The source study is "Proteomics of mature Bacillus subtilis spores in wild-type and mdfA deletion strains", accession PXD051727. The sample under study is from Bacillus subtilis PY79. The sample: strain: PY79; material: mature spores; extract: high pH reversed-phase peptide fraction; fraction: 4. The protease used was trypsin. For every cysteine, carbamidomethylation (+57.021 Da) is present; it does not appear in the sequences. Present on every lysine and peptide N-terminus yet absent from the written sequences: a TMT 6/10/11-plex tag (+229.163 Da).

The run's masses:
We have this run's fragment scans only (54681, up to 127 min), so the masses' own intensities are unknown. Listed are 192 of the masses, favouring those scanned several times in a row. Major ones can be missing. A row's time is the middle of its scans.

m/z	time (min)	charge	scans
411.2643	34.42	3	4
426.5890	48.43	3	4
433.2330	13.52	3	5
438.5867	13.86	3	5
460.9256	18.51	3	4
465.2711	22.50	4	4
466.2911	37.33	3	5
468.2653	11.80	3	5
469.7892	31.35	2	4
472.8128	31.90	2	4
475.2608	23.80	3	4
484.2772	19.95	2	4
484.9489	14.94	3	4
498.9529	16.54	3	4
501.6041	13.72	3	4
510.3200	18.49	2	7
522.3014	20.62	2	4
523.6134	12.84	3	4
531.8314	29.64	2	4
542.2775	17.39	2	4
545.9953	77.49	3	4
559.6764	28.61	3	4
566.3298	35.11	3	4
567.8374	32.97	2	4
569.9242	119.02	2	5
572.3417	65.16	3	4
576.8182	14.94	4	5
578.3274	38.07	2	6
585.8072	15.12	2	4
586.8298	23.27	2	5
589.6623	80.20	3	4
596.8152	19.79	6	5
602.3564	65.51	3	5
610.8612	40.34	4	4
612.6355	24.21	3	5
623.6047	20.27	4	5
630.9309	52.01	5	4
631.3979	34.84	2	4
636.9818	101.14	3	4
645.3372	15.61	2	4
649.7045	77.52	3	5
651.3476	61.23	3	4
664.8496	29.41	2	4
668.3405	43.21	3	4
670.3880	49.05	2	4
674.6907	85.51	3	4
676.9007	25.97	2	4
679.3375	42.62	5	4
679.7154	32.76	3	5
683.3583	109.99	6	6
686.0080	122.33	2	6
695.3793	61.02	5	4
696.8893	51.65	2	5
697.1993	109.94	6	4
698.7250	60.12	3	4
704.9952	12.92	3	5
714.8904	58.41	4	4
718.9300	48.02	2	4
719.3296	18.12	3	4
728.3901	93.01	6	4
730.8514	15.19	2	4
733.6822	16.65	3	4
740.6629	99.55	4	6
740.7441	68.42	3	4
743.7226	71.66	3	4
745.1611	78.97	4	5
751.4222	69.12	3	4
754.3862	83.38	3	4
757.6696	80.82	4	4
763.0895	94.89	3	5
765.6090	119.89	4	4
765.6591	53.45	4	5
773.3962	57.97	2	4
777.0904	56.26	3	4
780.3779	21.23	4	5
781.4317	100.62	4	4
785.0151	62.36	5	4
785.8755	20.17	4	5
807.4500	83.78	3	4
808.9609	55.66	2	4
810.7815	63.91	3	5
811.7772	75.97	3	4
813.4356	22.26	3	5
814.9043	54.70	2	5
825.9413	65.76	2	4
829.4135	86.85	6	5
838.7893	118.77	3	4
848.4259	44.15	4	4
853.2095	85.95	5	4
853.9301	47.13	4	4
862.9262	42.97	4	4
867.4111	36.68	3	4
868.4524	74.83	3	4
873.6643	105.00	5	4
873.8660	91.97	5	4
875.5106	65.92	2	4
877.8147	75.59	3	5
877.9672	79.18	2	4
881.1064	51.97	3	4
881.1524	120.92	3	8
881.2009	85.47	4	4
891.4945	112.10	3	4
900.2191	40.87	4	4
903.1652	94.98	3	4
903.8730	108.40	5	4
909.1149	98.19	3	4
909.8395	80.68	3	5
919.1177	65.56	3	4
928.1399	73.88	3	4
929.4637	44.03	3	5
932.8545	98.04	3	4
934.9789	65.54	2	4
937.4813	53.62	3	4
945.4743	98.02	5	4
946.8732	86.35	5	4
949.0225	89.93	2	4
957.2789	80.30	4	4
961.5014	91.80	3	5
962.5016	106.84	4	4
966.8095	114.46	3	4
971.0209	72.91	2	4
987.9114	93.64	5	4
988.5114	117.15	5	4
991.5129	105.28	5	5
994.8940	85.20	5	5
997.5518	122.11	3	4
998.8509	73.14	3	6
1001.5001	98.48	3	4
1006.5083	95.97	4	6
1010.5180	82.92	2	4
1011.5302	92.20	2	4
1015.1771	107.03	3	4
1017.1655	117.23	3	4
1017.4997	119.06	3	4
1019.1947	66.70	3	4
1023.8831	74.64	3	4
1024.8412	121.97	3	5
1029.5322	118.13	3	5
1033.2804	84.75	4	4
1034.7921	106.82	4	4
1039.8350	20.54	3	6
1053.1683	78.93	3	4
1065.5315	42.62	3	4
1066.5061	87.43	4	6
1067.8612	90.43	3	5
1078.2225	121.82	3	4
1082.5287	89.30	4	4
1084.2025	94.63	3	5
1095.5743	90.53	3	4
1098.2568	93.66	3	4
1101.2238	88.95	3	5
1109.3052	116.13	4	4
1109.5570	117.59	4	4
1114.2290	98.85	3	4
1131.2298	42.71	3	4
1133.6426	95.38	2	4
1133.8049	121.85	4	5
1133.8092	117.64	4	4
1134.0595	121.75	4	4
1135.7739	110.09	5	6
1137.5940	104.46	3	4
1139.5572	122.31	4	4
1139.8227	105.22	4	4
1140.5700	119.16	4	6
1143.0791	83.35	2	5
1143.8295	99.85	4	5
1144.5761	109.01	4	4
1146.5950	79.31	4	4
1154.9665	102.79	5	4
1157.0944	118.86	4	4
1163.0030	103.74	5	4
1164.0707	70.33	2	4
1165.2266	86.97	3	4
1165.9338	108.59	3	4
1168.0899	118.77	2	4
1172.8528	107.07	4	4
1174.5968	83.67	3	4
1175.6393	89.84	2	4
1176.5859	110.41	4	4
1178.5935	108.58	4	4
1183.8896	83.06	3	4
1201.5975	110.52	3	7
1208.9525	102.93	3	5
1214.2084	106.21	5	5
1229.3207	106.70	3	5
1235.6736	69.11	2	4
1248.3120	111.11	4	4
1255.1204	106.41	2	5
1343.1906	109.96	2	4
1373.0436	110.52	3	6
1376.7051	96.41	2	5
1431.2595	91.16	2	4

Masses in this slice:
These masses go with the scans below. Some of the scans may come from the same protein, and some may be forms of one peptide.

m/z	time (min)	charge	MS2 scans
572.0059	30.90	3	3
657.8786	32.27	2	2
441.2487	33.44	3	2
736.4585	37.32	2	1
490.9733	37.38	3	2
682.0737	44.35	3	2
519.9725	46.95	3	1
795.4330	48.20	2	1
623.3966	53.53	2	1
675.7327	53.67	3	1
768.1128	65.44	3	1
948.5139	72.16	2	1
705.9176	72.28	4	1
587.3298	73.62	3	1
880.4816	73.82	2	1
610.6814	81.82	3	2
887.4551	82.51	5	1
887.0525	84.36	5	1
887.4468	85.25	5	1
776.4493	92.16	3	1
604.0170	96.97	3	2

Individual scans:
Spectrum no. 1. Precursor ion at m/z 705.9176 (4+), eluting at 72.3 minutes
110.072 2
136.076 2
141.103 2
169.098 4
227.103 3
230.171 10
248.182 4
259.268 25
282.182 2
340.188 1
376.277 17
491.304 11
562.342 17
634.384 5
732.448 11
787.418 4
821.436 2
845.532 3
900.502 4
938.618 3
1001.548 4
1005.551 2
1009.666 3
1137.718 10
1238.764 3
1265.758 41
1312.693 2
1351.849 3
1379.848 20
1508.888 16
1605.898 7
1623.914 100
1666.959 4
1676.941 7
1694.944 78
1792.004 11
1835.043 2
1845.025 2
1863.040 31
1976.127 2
Suggested sequence: HKLTAQEIEDAPAIIVAADK [firm]
Source protein: PTS system fructose-specific EIIABC component (fruA, P71012)
Fragment annotation:
110.072 → immonium H
141.103 → internal AP-CO
169.098 → internal AP
230.171 → cleaved tag
282.182 → internal PAI
376.277 → y1
491.304 → y2
562.342 → y3
732.448 → y5
845.532 → y6
938.618 → b4
1009.666 → b5
1137.718 → b6
1351.849 → a8
1379.848 → b8
1508.888 → b9
1605.898 → b10-H2O
1623.914 → b10
1666.959 → a11
1676.941 → b11-H2O
1694.944 → b11
1792.004 → b12
1835.043 → a13
1845.025 → b13-H2O
1863.040 → b13
1976.127 → b14

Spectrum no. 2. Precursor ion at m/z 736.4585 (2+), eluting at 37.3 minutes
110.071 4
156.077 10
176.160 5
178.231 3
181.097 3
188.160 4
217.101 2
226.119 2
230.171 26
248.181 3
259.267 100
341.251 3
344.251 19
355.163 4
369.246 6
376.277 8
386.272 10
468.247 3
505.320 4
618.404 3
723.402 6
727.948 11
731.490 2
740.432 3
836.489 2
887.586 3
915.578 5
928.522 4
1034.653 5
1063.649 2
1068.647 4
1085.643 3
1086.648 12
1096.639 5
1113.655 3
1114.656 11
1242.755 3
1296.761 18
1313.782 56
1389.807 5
Suggested sequence: RPQELIEK as its M+1 isotope [good]
Source protein: PTS system fructose-specific EIIABC component (fruA, P71012)
Fragment annotation:
230.171 → cleaved tag
376.277 → y1
386.272 → b1
505.320 → y2
618.404 → y3
723.402 → b4-NH3
731.490 → y4
740.432 → b4
836.489 → b5-NH3
1085.643 → y7
1086.648 → y7+i

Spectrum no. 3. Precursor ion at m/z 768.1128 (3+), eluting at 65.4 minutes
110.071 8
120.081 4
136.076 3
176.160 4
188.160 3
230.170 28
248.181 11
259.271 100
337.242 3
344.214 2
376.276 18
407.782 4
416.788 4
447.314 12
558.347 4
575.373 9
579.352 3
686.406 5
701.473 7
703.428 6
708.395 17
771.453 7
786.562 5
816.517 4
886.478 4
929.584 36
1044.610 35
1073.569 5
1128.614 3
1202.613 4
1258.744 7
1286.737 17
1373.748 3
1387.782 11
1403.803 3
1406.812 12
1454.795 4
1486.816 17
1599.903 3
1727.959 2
Suggested sequence: NKLN[+0.9840]DLEEALQQAK [firm]
Source protein: Keratin, type II cytoskeletal 2 epidermal (KRT2, P35908, Homo sapiens) (or a close relative), a common contaminant
Fragment annotation:
230.170 → cleaved tag
344.214 → b1
376.276 → y1
407.782 → b3(2+)
447.314 → y2
558.347 → y3-NH3
575.373 → y3
579.352 → b6(2+)
686.406 → y4-NH3
701.473 → b2
703.428 → y4
708.395 → b8(2+)
786.562 → a3
816.517 → y5
929.584 → b4
1044.610 → b5
1128.614 → y8-NH3
1258.744 → a7
1286.737 → b7
1373.748 → y10
1486.816 → b9
1599.903 → b10
1727.959 → b11

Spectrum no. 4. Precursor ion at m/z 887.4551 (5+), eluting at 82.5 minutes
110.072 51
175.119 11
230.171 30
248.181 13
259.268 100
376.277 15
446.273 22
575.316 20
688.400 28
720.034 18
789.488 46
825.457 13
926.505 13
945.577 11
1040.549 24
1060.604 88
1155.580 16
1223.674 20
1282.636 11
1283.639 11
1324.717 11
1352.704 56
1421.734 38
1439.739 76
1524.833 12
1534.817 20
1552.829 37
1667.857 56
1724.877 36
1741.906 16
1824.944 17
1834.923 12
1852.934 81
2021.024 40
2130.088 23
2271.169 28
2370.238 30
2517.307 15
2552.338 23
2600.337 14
Suggested sequence: SKDGVDYESLDGQPAHLVFM[+15.9949]IAATEGAN[+0.9840]NTHLEALSR as its M+1 isotope [tentative] or SKDGVDYESLDGQPAHLVFM[+15.9949]IAATEGANNTHLEALSR as its M+2 isotope [speculative] or SKDGVDYESLDGQPAHLVFM[+15.9949]IAATEGANN[+0.9840]THLEALSR as its M+1 isotope [speculative]
The extra dalton could be deamidation or an isotope peak.
Source protein: PTS system fructose-specific EIIABC component (fruA, P71012)
Fragment annotation (top candidate):
110.072 → immonium H
175.119 → y1
230.171 → cleaved tag
446.273 → y4
575.316 → y5
688.400 → y6
720.034 → b16(3+)
789.488 → b3
825.457 → y7
926.505 → y8
945.577 → b5
1040.549 → y9
1060.604 → b6
1155.580 → y10
1223.674 → b7
1283.639 → y12
1324.717 → a8
1352.704 → b8
1421.734 → b9-H2O
1439.739 → b9
1524.833 → a10
1534.817 → b10-H2O
1552.829 → b10
1667.857 → b11
1724.877 → b12
1824.944 → a13
1834.923 → b13-H2O
1852.934 → b13
2021.024 → b15
2271.169 → b17
2370.238 → b18
2517.307 → b19
2600.337 → b20-CH4SO

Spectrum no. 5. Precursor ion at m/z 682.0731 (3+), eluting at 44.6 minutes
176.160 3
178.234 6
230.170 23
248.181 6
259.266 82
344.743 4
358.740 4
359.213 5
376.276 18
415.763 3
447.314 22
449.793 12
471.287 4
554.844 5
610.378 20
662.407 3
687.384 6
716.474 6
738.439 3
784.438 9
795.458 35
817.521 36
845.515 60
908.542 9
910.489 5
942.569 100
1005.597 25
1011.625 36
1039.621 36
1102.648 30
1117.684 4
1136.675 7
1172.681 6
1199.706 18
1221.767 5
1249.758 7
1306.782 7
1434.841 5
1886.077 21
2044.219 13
Suggested sequence: EKEPPPIGQYAK [firm]
Source protein: Uncharacterized MFS-type transporter YitG (yitG, Q796Q1)
Fragment annotation:
230.170 → cleaved tag
358.740 → b2(2+)
359.213 → b1
376.276 → y1
447.314 → y2
610.378 → y3
716.474 → b2
738.439 → y4
795.458 → y5
817.521 → a3
845.515 → b3
908.542 → y6
942.569 → b4
1005.597 → y7
1011.625 → a5
1039.621 → b5
1102.648 → y8
1136.675 → b6
1199.706 → y9
1221.767 → a7
1249.758 → b7
1306.782 → b8
1434.841 → b9
2044.219 → parent

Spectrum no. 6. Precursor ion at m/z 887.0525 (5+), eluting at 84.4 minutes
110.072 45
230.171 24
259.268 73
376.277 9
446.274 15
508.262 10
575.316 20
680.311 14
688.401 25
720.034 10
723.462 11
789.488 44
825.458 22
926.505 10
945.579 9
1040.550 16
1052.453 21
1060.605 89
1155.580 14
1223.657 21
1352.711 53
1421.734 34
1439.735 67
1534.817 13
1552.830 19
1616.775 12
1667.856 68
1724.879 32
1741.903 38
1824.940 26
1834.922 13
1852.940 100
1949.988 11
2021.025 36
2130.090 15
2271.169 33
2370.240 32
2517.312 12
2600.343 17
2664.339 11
Suggested sequence: SKDGVDYESLDGQPAHLVFM[+15.9949]IAATEGANNTHLEALSR [firm]
Source protein: PTS system fructose-specific EIIABC component (fruA, P71012)
Fragment annotation:
110.072 → immonium H
230.171 → cleaved tag
446.274 → y4
575.316 → y5
688.401 → y6
720.034 → b16(3+)
789.488 → b3
825.458 → y7
926.505 → y8
945.579 → b5
1040.550 → y9
1060.605 → b6
1352.711 → b8
1421.734 → b9-H2O
1439.735 → b9
1534.817 → b10-H2O
1552.830 → b10
1667.856 → b11
1724.879 → b12
1824.940 → a13
1834.922 → b13-H2O
1852.940 → b13
1949.988 → b14
2021.025 → b15
2271.169 → b17
2370.240 → b18
2517.312 → b19
2600.343 → b20-CH4SO
2664.339 → b20

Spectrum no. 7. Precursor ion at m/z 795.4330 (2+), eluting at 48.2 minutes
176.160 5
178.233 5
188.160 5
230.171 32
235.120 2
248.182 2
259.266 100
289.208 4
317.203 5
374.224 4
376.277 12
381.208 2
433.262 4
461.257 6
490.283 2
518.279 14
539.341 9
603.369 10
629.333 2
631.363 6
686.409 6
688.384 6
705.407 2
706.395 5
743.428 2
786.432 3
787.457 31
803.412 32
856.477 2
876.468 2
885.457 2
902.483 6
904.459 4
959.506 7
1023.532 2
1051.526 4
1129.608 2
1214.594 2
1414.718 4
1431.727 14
Suggested sequence: SGSGIGN[+0.9840]TFYK [firm]
Source protein: PTS system fructose-specific EIIABC component (fruA, P71012)
Fragment annotation:
230.171 → cleaved tag
289.208 → a1
317.203 → b1
374.224 → b2
376.277 → y1
433.262 → a3
461.257 → b3
490.283 → a4
518.279 → b4
539.341 → y2
603.369 → a5
631.363 → b5
686.409 → y3
688.384 → b6
786.432 → parent-H2O(2+)
787.457 → y4
803.412 → b7
876.468 → a8
885.457 → y5-NH3
902.483 → y5
904.459 → b8
959.506 → y6
1023.532 → a9
1051.526 → b9
1129.608 → y8
1214.594 → b10

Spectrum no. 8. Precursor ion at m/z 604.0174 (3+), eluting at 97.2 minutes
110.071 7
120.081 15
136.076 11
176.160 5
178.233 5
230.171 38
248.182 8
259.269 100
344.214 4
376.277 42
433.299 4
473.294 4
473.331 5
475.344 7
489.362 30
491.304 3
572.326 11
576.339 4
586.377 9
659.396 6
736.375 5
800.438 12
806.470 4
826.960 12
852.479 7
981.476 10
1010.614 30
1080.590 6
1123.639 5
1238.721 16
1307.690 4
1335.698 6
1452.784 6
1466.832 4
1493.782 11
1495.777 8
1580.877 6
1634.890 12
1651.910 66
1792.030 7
Suggested sequence: no confident match

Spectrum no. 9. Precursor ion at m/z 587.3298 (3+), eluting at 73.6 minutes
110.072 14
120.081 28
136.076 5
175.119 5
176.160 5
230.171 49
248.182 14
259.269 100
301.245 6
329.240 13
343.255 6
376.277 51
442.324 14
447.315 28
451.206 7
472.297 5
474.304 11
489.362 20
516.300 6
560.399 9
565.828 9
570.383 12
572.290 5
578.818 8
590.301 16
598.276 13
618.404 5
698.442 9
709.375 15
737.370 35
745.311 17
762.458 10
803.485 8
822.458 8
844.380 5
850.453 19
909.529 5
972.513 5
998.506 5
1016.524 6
Suggested sequence: EGSSFLFGSEIK as its M+1 isotope [firm]
Source protein: Asparagine synthetase [glutamine-hydrolyzing] 3 (asnO, O05272)
Fragment annotation:
120.081 → immonium F
230.171 → cleaved tag
376.277 → y1
489.362 → y2
572.290 → b4-H2O
590.301 → b4
618.404 → y3
709.375 → a5
737.370 → b5
762.458 → y5
822.458 → a6
850.453 → b6
909.529 → y6

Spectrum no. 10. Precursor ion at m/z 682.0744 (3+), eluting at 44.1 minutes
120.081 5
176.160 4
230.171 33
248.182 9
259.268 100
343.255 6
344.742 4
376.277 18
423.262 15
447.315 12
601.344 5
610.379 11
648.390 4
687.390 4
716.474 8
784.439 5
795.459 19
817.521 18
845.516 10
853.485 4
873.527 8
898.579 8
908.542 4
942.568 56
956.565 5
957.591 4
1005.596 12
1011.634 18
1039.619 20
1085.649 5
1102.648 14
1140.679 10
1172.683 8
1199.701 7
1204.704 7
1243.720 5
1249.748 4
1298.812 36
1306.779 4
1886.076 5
The same precursor as scan 5. Shared peaks include scan 5's y1, y2, y3, y5, y6, y7, y8 and y9.
Suggested sequence: EKEPPPIGQYAK [firm]
Source protein: Uncharacterized MFS-type transporter YitG (yitG, Q796Q1)
Fragment annotation:
230.171 → cleaved tag
376.277 → y1
423.262 → b3(2+)
447.315 → y2
610.379 → y3
716.474 → b2
795.459 → y5
817.521 → a3
845.516 → b3
908.542 → y6
942.568 → b4
1005.596 → y7
1039.619 → b5
1102.648 → y8
1199.701 → y9
1249.748 → b7
1306.779 → b8

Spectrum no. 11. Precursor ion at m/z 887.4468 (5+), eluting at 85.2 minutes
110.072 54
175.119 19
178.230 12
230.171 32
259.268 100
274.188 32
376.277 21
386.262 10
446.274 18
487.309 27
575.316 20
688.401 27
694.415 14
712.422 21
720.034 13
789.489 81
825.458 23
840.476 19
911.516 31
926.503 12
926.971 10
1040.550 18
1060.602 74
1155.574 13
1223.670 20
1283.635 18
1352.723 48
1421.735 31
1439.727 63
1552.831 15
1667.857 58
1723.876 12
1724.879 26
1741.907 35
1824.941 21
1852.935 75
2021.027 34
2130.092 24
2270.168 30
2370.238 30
Suggested sequence: SKDGVDYESLDGQPAHLVFM[+15.9949]IAATEGAN[+0.9840]NTHLEALSR as its M+1 isotope [good]
Source protein: PTS system fructose-specific EIIABC component (fruA, P71012)
Fragment annotation:
110.072 → immonium H
175.119 → y1
230.171 → cleaved tag
446.274 → y4
575.316 → y5
688.401 → y6
720.034 → b16(3+)
789.489 → b3
825.458 → y7
926.503 → y8
926.971 → b13(2+)
1040.550 → y9
1060.602 → b6
1155.574 → y10
1223.670 → b7
1283.635 → y12
1352.723 → b8
1421.735 → b9-H2O
1552.831 → b10
1667.857 → b11
1724.879 → b12
1824.941 → a13
1852.935 → b13
2021.027 → b15
2370.238 → b18

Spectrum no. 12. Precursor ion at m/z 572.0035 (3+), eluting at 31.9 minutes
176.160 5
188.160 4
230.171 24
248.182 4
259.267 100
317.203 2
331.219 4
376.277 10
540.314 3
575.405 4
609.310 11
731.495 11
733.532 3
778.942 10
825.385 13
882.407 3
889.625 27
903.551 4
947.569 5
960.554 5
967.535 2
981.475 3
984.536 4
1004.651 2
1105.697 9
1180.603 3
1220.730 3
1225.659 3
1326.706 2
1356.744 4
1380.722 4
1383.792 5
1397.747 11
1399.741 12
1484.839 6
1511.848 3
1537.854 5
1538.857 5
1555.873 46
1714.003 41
Suggested sequence: TYDTDGVKK [firm]
Source protein: Uncharacterized MFS-type transporter YitG (yitG, Q796Q1)
Fragment annotation:
230.171 → cleaved tag
331.219 → b1
376.277 → y1
609.310 → b3
733.532 → y2
825.385 → b5
882.407 → b6
889.625 → y4
981.475 → b7
1004.651 → y5
1105.697 → y6
1220.730 → y7
1383.792 → y8
1714.003 → parent

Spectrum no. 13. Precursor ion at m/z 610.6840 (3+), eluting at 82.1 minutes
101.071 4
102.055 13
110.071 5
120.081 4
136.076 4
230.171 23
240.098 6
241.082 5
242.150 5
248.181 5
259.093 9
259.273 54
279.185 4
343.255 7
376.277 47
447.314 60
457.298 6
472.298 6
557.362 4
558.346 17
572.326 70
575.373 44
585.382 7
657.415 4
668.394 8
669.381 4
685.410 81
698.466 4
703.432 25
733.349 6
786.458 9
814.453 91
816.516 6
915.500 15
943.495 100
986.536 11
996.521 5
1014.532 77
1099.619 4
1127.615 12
Against scan 3, this peptide measures about 472.29 Da lighter. Recurring here: that scan's y1, y2, y3, y4 and y5. Shifted by that mass: that scan's b4 to 457.298 (b2 here), b5 to 572.326 (b3 here), b7 to 814.453 (b5 here), b9 to 1014.532 (b7 here), b10 to 1127.615 (b8 here).
Suggested sequence: LNDLEEALQQAK [firm]
Source protein: Keratin, type II cytoskeletal 2 epidermal (KRT2, P35908, Homo sapiens) (or a close relative), a common contaminant
Fragment annotation:
101.071 → immonium Q
102.055 → immonium E
230.171 → cleaved tag
241.082 → internal EE-H2O
242.150 → internal LQ
259.093 → internal EE
343.255 → b1
376.277 → y1
447.314 → y2
457.298 → b2
557.362 → y3-H2O
558.346 → y3-NH3
572.326 → b3
575.373 → y3
657.415 → a4
685.410 → b4
703.432 → y4
786.458 → a5
814.453 → b5
816.516 → y5
915.500 → a6
943.495 → b6
986.536 → a7
996.521 → b7-H2O
1014.532 → b7
1099.619 → a8
1127.615 → b8

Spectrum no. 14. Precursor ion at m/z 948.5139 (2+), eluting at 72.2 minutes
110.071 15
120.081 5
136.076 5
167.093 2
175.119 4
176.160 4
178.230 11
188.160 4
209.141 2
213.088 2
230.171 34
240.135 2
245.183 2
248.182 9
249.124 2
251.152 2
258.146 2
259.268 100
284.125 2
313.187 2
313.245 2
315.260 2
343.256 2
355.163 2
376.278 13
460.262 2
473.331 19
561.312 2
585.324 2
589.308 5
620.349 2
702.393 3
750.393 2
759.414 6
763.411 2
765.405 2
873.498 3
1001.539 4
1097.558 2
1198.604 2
Suggested sequence: unknown

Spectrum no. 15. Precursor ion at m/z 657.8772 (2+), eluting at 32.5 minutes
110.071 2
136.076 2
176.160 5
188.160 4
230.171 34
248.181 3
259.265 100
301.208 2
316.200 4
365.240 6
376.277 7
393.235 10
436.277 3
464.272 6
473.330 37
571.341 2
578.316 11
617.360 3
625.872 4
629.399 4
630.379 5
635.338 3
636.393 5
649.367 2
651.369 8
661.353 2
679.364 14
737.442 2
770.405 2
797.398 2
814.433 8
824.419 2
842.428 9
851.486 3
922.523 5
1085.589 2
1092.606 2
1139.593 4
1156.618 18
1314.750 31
Suggested sequence: YANTYPK [firm]
Source protein: Sorbitol dehydrogenase (gutB, Q06004)
Fragment annotation:
136.076 → immonium Y
230.171 → cleaved tag
365.240 → a1
376.277 → y1
393.235 → b1
436.277 → a2
464.272 → b2
473.330 → y2
578.316 → b3
636.393 → y3
649.367 → parent-NH3(2+)
651.369 → a4
661.353 → b4-H2O
679.364 → b4
737.442 → y4
814.433 → a5
824.419 → b5-H2O
842.428 → b5
851.486 → y5
922.523 → y6
1314.750 → parent

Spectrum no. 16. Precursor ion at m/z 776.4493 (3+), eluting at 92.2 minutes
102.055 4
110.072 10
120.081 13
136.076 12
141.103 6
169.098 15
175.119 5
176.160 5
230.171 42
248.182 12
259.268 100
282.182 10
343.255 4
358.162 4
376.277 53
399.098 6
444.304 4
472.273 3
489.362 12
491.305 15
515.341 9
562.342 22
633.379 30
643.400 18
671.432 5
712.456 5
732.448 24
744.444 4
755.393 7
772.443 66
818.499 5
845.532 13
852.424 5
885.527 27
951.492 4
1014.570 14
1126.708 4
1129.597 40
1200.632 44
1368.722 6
Suggested sequence: LTAQEIEDAPAIIVAADK as its M+1 isotope [firm]
Source protein: PTS system fructose-specific EIIABC component (fruA, P71012)
Fragment annotation:
102.055 → immonium E
141.103 → internal AP-CO
169.098 → internal AP
230.171 → cleaved tag
282.182 → internal PAI
343.255 → b1
358.162 → internal IED
376.277 → y1
444.304 → b2
491.305 → y2
515.341 → b3
562.342 → y3
633.379 → y4
643.400 → b4
732.448 → y5
744.444 → a5
772.443 → b5
845.532 → y6
885.527 → b6
1014.570 → b7
1126.708 → y9
1129.597 → b8
1200.632 → b9
1368.722 → b11

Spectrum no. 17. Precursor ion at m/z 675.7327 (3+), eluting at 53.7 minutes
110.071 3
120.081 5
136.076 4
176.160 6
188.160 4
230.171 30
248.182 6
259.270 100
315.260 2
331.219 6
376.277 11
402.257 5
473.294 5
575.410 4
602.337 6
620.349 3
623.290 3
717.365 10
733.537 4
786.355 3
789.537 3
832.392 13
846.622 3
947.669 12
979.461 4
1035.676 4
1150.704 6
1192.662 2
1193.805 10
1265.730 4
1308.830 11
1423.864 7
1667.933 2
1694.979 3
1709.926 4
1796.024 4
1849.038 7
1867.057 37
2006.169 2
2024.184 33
Suggested sequence: TAAEN[+0.9840]DFVTLKK [firm]
Source protein: Keratin, type II cytoskeletal 2 epidermal (KRT2, P35908, Homo sapiens) (or a close relative), a common contaminant
Fragment annotation:
120.081 → immonium F
230.171 → cleaved tag
331.219 → b1
376.277 → y1
402.257 → b2
473.294 → b3
602.337 → b4
717.365 → b5
733.537 → y2
832.392 → b6
846.622 → y3
947.669 → y4
979.461 → b7
1193.805 → y6
1308.830 → y7
1423.864 → y8
1694.979 → y11

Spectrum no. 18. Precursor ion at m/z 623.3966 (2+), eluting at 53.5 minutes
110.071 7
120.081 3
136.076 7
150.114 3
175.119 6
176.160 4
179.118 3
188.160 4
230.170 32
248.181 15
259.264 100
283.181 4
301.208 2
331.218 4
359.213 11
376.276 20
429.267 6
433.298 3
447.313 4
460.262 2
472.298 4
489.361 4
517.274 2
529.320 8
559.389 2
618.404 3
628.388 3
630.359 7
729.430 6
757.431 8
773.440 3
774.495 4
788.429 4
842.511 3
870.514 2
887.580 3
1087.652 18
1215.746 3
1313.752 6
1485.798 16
Suggested sequence: ELGVEIK [firm]
Source protein: PTS system fructose-specific EIIABC component (fruA, P71012)
Fragment annotation:
230.170 → cleaved tag
331.218 → a1
359.213 → b1
376.276 → y1
472.298 → b2
489.361 → y2
529.320 → b3
618.404 → y3
628.388 → b4
757.431 → b5
774.495 → y5
870.514 → b6
887.580 → y6
Probable second peptide in the scan: AQISEM[+15.9949]KDGDVLVLENVR, charge 4, m/z 623.35; its peaks: y1 175.119, b2 429.267, y4 517.274, y5 630.359, y6 729.430, y7 842.511

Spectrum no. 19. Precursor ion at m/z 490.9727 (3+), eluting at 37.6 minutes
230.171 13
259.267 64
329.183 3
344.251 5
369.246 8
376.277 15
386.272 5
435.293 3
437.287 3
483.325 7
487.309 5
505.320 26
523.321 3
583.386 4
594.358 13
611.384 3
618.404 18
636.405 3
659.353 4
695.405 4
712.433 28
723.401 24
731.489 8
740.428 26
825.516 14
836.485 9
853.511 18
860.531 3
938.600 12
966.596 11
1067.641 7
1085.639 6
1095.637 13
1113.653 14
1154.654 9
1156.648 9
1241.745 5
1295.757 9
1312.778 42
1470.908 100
Suggested sequence: RPQELIEK [firm]
Source protein: PTS system fructose-specific EIIABC component (fruA, P71012)
Fragment annotation:
230.171 → cleaved tag
376.277 → y1
386.272 → b1
483.325 → b2
487.309 → y2-H2O
505.320 → y2
583.386 → a3
594.358 → b3-NH3
611.384 → b3
618.404 → y3
712.433 → a4
723.401 → b4-NH3
731.489 → y4
740.428 → b4
825.516 → a5
836.485 → b5-NH3
853.511 → b5
860.531 → y5
938.600 → a6
966.596 → b6
1067.641 → y7-H2O
1085.639 → y7
1095.637 → b7
1470.908 → parent

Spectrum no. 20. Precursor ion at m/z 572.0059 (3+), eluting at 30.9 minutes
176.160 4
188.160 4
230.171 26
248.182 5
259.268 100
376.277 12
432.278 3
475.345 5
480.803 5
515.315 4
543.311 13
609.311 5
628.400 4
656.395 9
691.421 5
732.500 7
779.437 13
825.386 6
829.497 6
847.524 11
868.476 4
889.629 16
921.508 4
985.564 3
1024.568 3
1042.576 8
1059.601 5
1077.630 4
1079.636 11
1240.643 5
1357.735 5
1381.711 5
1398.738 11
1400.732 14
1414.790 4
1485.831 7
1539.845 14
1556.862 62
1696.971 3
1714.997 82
The same precursor as scan 12. Recurring here: scan 12's b3, b5, y1 and y4.
Suggested sequence: TYDTDGVKK [good]
Source protein: Uncharacterized MFS-type transporter YitG (yitG, Q796Q1)
Fragment annotation:
230.171 → cleaved tag
376.277 → y1
609.311 → b3
825.386 → b5
889.629 → y4

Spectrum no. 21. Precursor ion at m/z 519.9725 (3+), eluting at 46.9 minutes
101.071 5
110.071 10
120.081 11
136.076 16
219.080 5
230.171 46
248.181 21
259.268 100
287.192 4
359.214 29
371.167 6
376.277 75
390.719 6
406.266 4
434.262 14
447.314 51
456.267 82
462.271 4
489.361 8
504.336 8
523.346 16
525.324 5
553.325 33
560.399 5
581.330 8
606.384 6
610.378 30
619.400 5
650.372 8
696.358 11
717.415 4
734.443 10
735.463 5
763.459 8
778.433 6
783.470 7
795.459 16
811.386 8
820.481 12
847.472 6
Relative to scan 5, the neutral mass is about 486.30 Da lighter. Recurring here: that scan's b1, y1, y2, y3 and y5. Moved by the same mass: scan 5's b4 to 456.267 (b2 here), b5 to 553.325 (b3 here), b6 to 650.372 (b4 here), b7 to 763.459 (b5 here), b8 to 820.481 (b6 here).
Suggested sequence: EPPPIGQYAK [firm]
Source protein: Uncharacterized MFS-type transporter YitG (yitG, Q796Q1)
Fragment annotation:
101.071 → immonium Q
136.076 → immonium Y
230.171 → cleaved tag
359.214 → b1
376.277 → y1
447.314 → y2
456.267 → b2
462.271 → internal PPPIG
525.324 → a3
553.325 → b3
610.378 → y3
650.372 → b4
735.463 → a5
763.459 → b5
778.433 → y5-NH3
795.459 → y5
820.481 → b6

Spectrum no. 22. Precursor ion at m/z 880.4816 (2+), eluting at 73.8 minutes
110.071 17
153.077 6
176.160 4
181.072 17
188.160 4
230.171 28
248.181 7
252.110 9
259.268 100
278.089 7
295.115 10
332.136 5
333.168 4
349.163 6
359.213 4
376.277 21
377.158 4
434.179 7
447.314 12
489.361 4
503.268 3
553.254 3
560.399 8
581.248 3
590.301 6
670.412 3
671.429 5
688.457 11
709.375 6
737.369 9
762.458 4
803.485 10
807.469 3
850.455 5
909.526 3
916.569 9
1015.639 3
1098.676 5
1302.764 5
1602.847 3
Suggested sequence: EGSSFLFGSEIK as its M+1 isotope [good]
Source protein: Asparagine synthetase [glutamine-hydrolyzing] 3 (asnO, O05272)
Fragment annotation:
230.171 → cleaved tag
359.213 → b1
376.277 → y1
489.361 → y2
503.268 → b3
590.301 → b4
709.375 → a5
737.369 → b5
762.458 → y5
850.455 → b6
909.526 → y6

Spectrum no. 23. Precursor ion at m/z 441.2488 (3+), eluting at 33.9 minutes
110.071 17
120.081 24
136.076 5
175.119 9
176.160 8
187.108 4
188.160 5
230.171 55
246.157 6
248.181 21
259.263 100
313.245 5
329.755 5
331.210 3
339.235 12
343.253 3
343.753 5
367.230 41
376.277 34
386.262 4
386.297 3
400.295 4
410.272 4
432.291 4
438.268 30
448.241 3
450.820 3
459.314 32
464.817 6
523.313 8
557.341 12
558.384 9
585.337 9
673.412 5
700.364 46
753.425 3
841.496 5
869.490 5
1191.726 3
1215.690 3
Suggested sequence: HAFDVM[+15.9949]K [firm]
Source protein: Polyketide biosynthesis malonyl-ACP decarboxylase PksF (pksF, P40804)
Fragment annotation:
110.071 → immonium H
120.081 → immonium F
230.171 → cleaved tag
339.235 → a1
367.230 → b1
376.277 → y1
410.272 → a2
438.268 → b2
459.314 → y2-CH4SO
523.313 → y2
557.341 → a3
558.384 → y3-CH4SO
585.337 → b3
673.412 → y4-CH4SO
700.364 → b4

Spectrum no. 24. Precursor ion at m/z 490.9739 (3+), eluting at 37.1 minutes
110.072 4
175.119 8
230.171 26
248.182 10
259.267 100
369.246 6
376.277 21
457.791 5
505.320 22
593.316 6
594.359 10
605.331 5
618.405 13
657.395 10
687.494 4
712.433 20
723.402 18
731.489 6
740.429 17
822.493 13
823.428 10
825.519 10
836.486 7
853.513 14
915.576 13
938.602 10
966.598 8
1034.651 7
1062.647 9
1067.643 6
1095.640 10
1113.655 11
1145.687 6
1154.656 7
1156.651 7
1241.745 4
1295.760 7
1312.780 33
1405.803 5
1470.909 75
The same precursor as scan 19. The peaks in common include scan 19's b4, b5, b6, b7, y1, y2, y3 and y4.
Suggested sequence: RPQELIEK [firm]
Source protein: PTS system fructose-specific EIIABC component (fruA, P71012)
Fragment annotation:
230.171 → cleaved tag
376.277 → y1
505.320 → y2
594.359 → b3-NH3
618.405 → y3
712.433 → a4
723.402 → b4-NH3
731.489 → y4
740.429 → b4
825.519 → a5
836.486 → b5-NH3
853.513 → b5
938.602 → a6
966.598 → b6
1067.643 → y7-H2O
1095.640 → b7
1470.909 → parent

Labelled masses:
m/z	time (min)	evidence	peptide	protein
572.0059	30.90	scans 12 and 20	TYDTDGVKK	yitG
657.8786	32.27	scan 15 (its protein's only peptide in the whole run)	YANTYPK	gutB (rests on one peptide)
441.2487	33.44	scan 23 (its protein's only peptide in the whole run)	HAFDVM[+15.9949]K	pksF (rests on one peptide)
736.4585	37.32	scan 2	RPQELIEK as its M+1 isotope	fruA
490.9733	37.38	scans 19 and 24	RPQELIEK	fruA
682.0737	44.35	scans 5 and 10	EKEPPPIGQYAK	yitG
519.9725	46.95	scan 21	EPPPIGQYAK	yitG
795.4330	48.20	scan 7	SGSGIGN[+0.9840]TFYK	fruA
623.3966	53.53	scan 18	ELGVEIK	fruA
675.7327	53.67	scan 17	TAAEN[+0.9840]DFVTLKK	KRT2 of Homo sapiens (or a close relative), a contaminant
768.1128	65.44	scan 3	NKLN[+0.9840]DLEEALQQAK	KRT2 of Homo sapiens (or a close relative), a contaminant
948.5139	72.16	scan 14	not assigned	-
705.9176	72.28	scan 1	HKLTAQEIEDAPAIIVAADK	fruA
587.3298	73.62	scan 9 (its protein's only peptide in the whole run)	EGSSFLFGSEIK as its M+1 isotope	asnO (rests on one peptide)
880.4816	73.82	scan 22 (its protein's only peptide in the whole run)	EGSSFLFGSEIK as its M+1 isotope	asnO (rests on one peptide)
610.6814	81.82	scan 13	LNDLEEALQQAK	KRT2 of Homo sapiens (or a close relative), a contaminant
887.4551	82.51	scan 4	SKDGVDYESLDGQPAHLVFM[+15.9949]IAATEGAN[+0.9840]NTHLEALSR as its M+1 isotope (uncertain)	fruA
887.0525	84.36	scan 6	SKDGVDYESLDGQPAHLVFM[+15.9949]IAATEGANNTHLEALSR	fruA
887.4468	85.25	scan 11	SKDGVDYESLDGQPAHLVFM[+15.9949]IAATEGAN[+0.9840]NTHLEALSR as its M+1 isotope	fruA
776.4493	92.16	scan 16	LTAQEIEDAPAIIVAADK as its M+1 isotope	fruA
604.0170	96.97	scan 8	not assigned	-

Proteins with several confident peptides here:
- Scans 1, 2, 4, 6, 7, 11, 16, 18, 19 and 24: 6 peptides of PTS system fructose-specific EIIABC component (fruA, P71012). These scans cover residues 83-119, 198-204, 215-234, 257-264 and 293-303 of its 635 residues.
- Scans 3, 13 and 17: 3 peptides of Keratin, type II cytoskeletal 2 epidermal (KRT2, P35908, Homo sapiens), a common contaminant. These scans cover residues 276-287 and 440-453 of its 639 residues.
- Scans 5, 10, 12, 20 and 21: 3 peptides of Uncharacterized MFS-type transporter YitG (yitG, Q796Q1). These scans cover residues 195-206 and 247-255 of its 422 residues.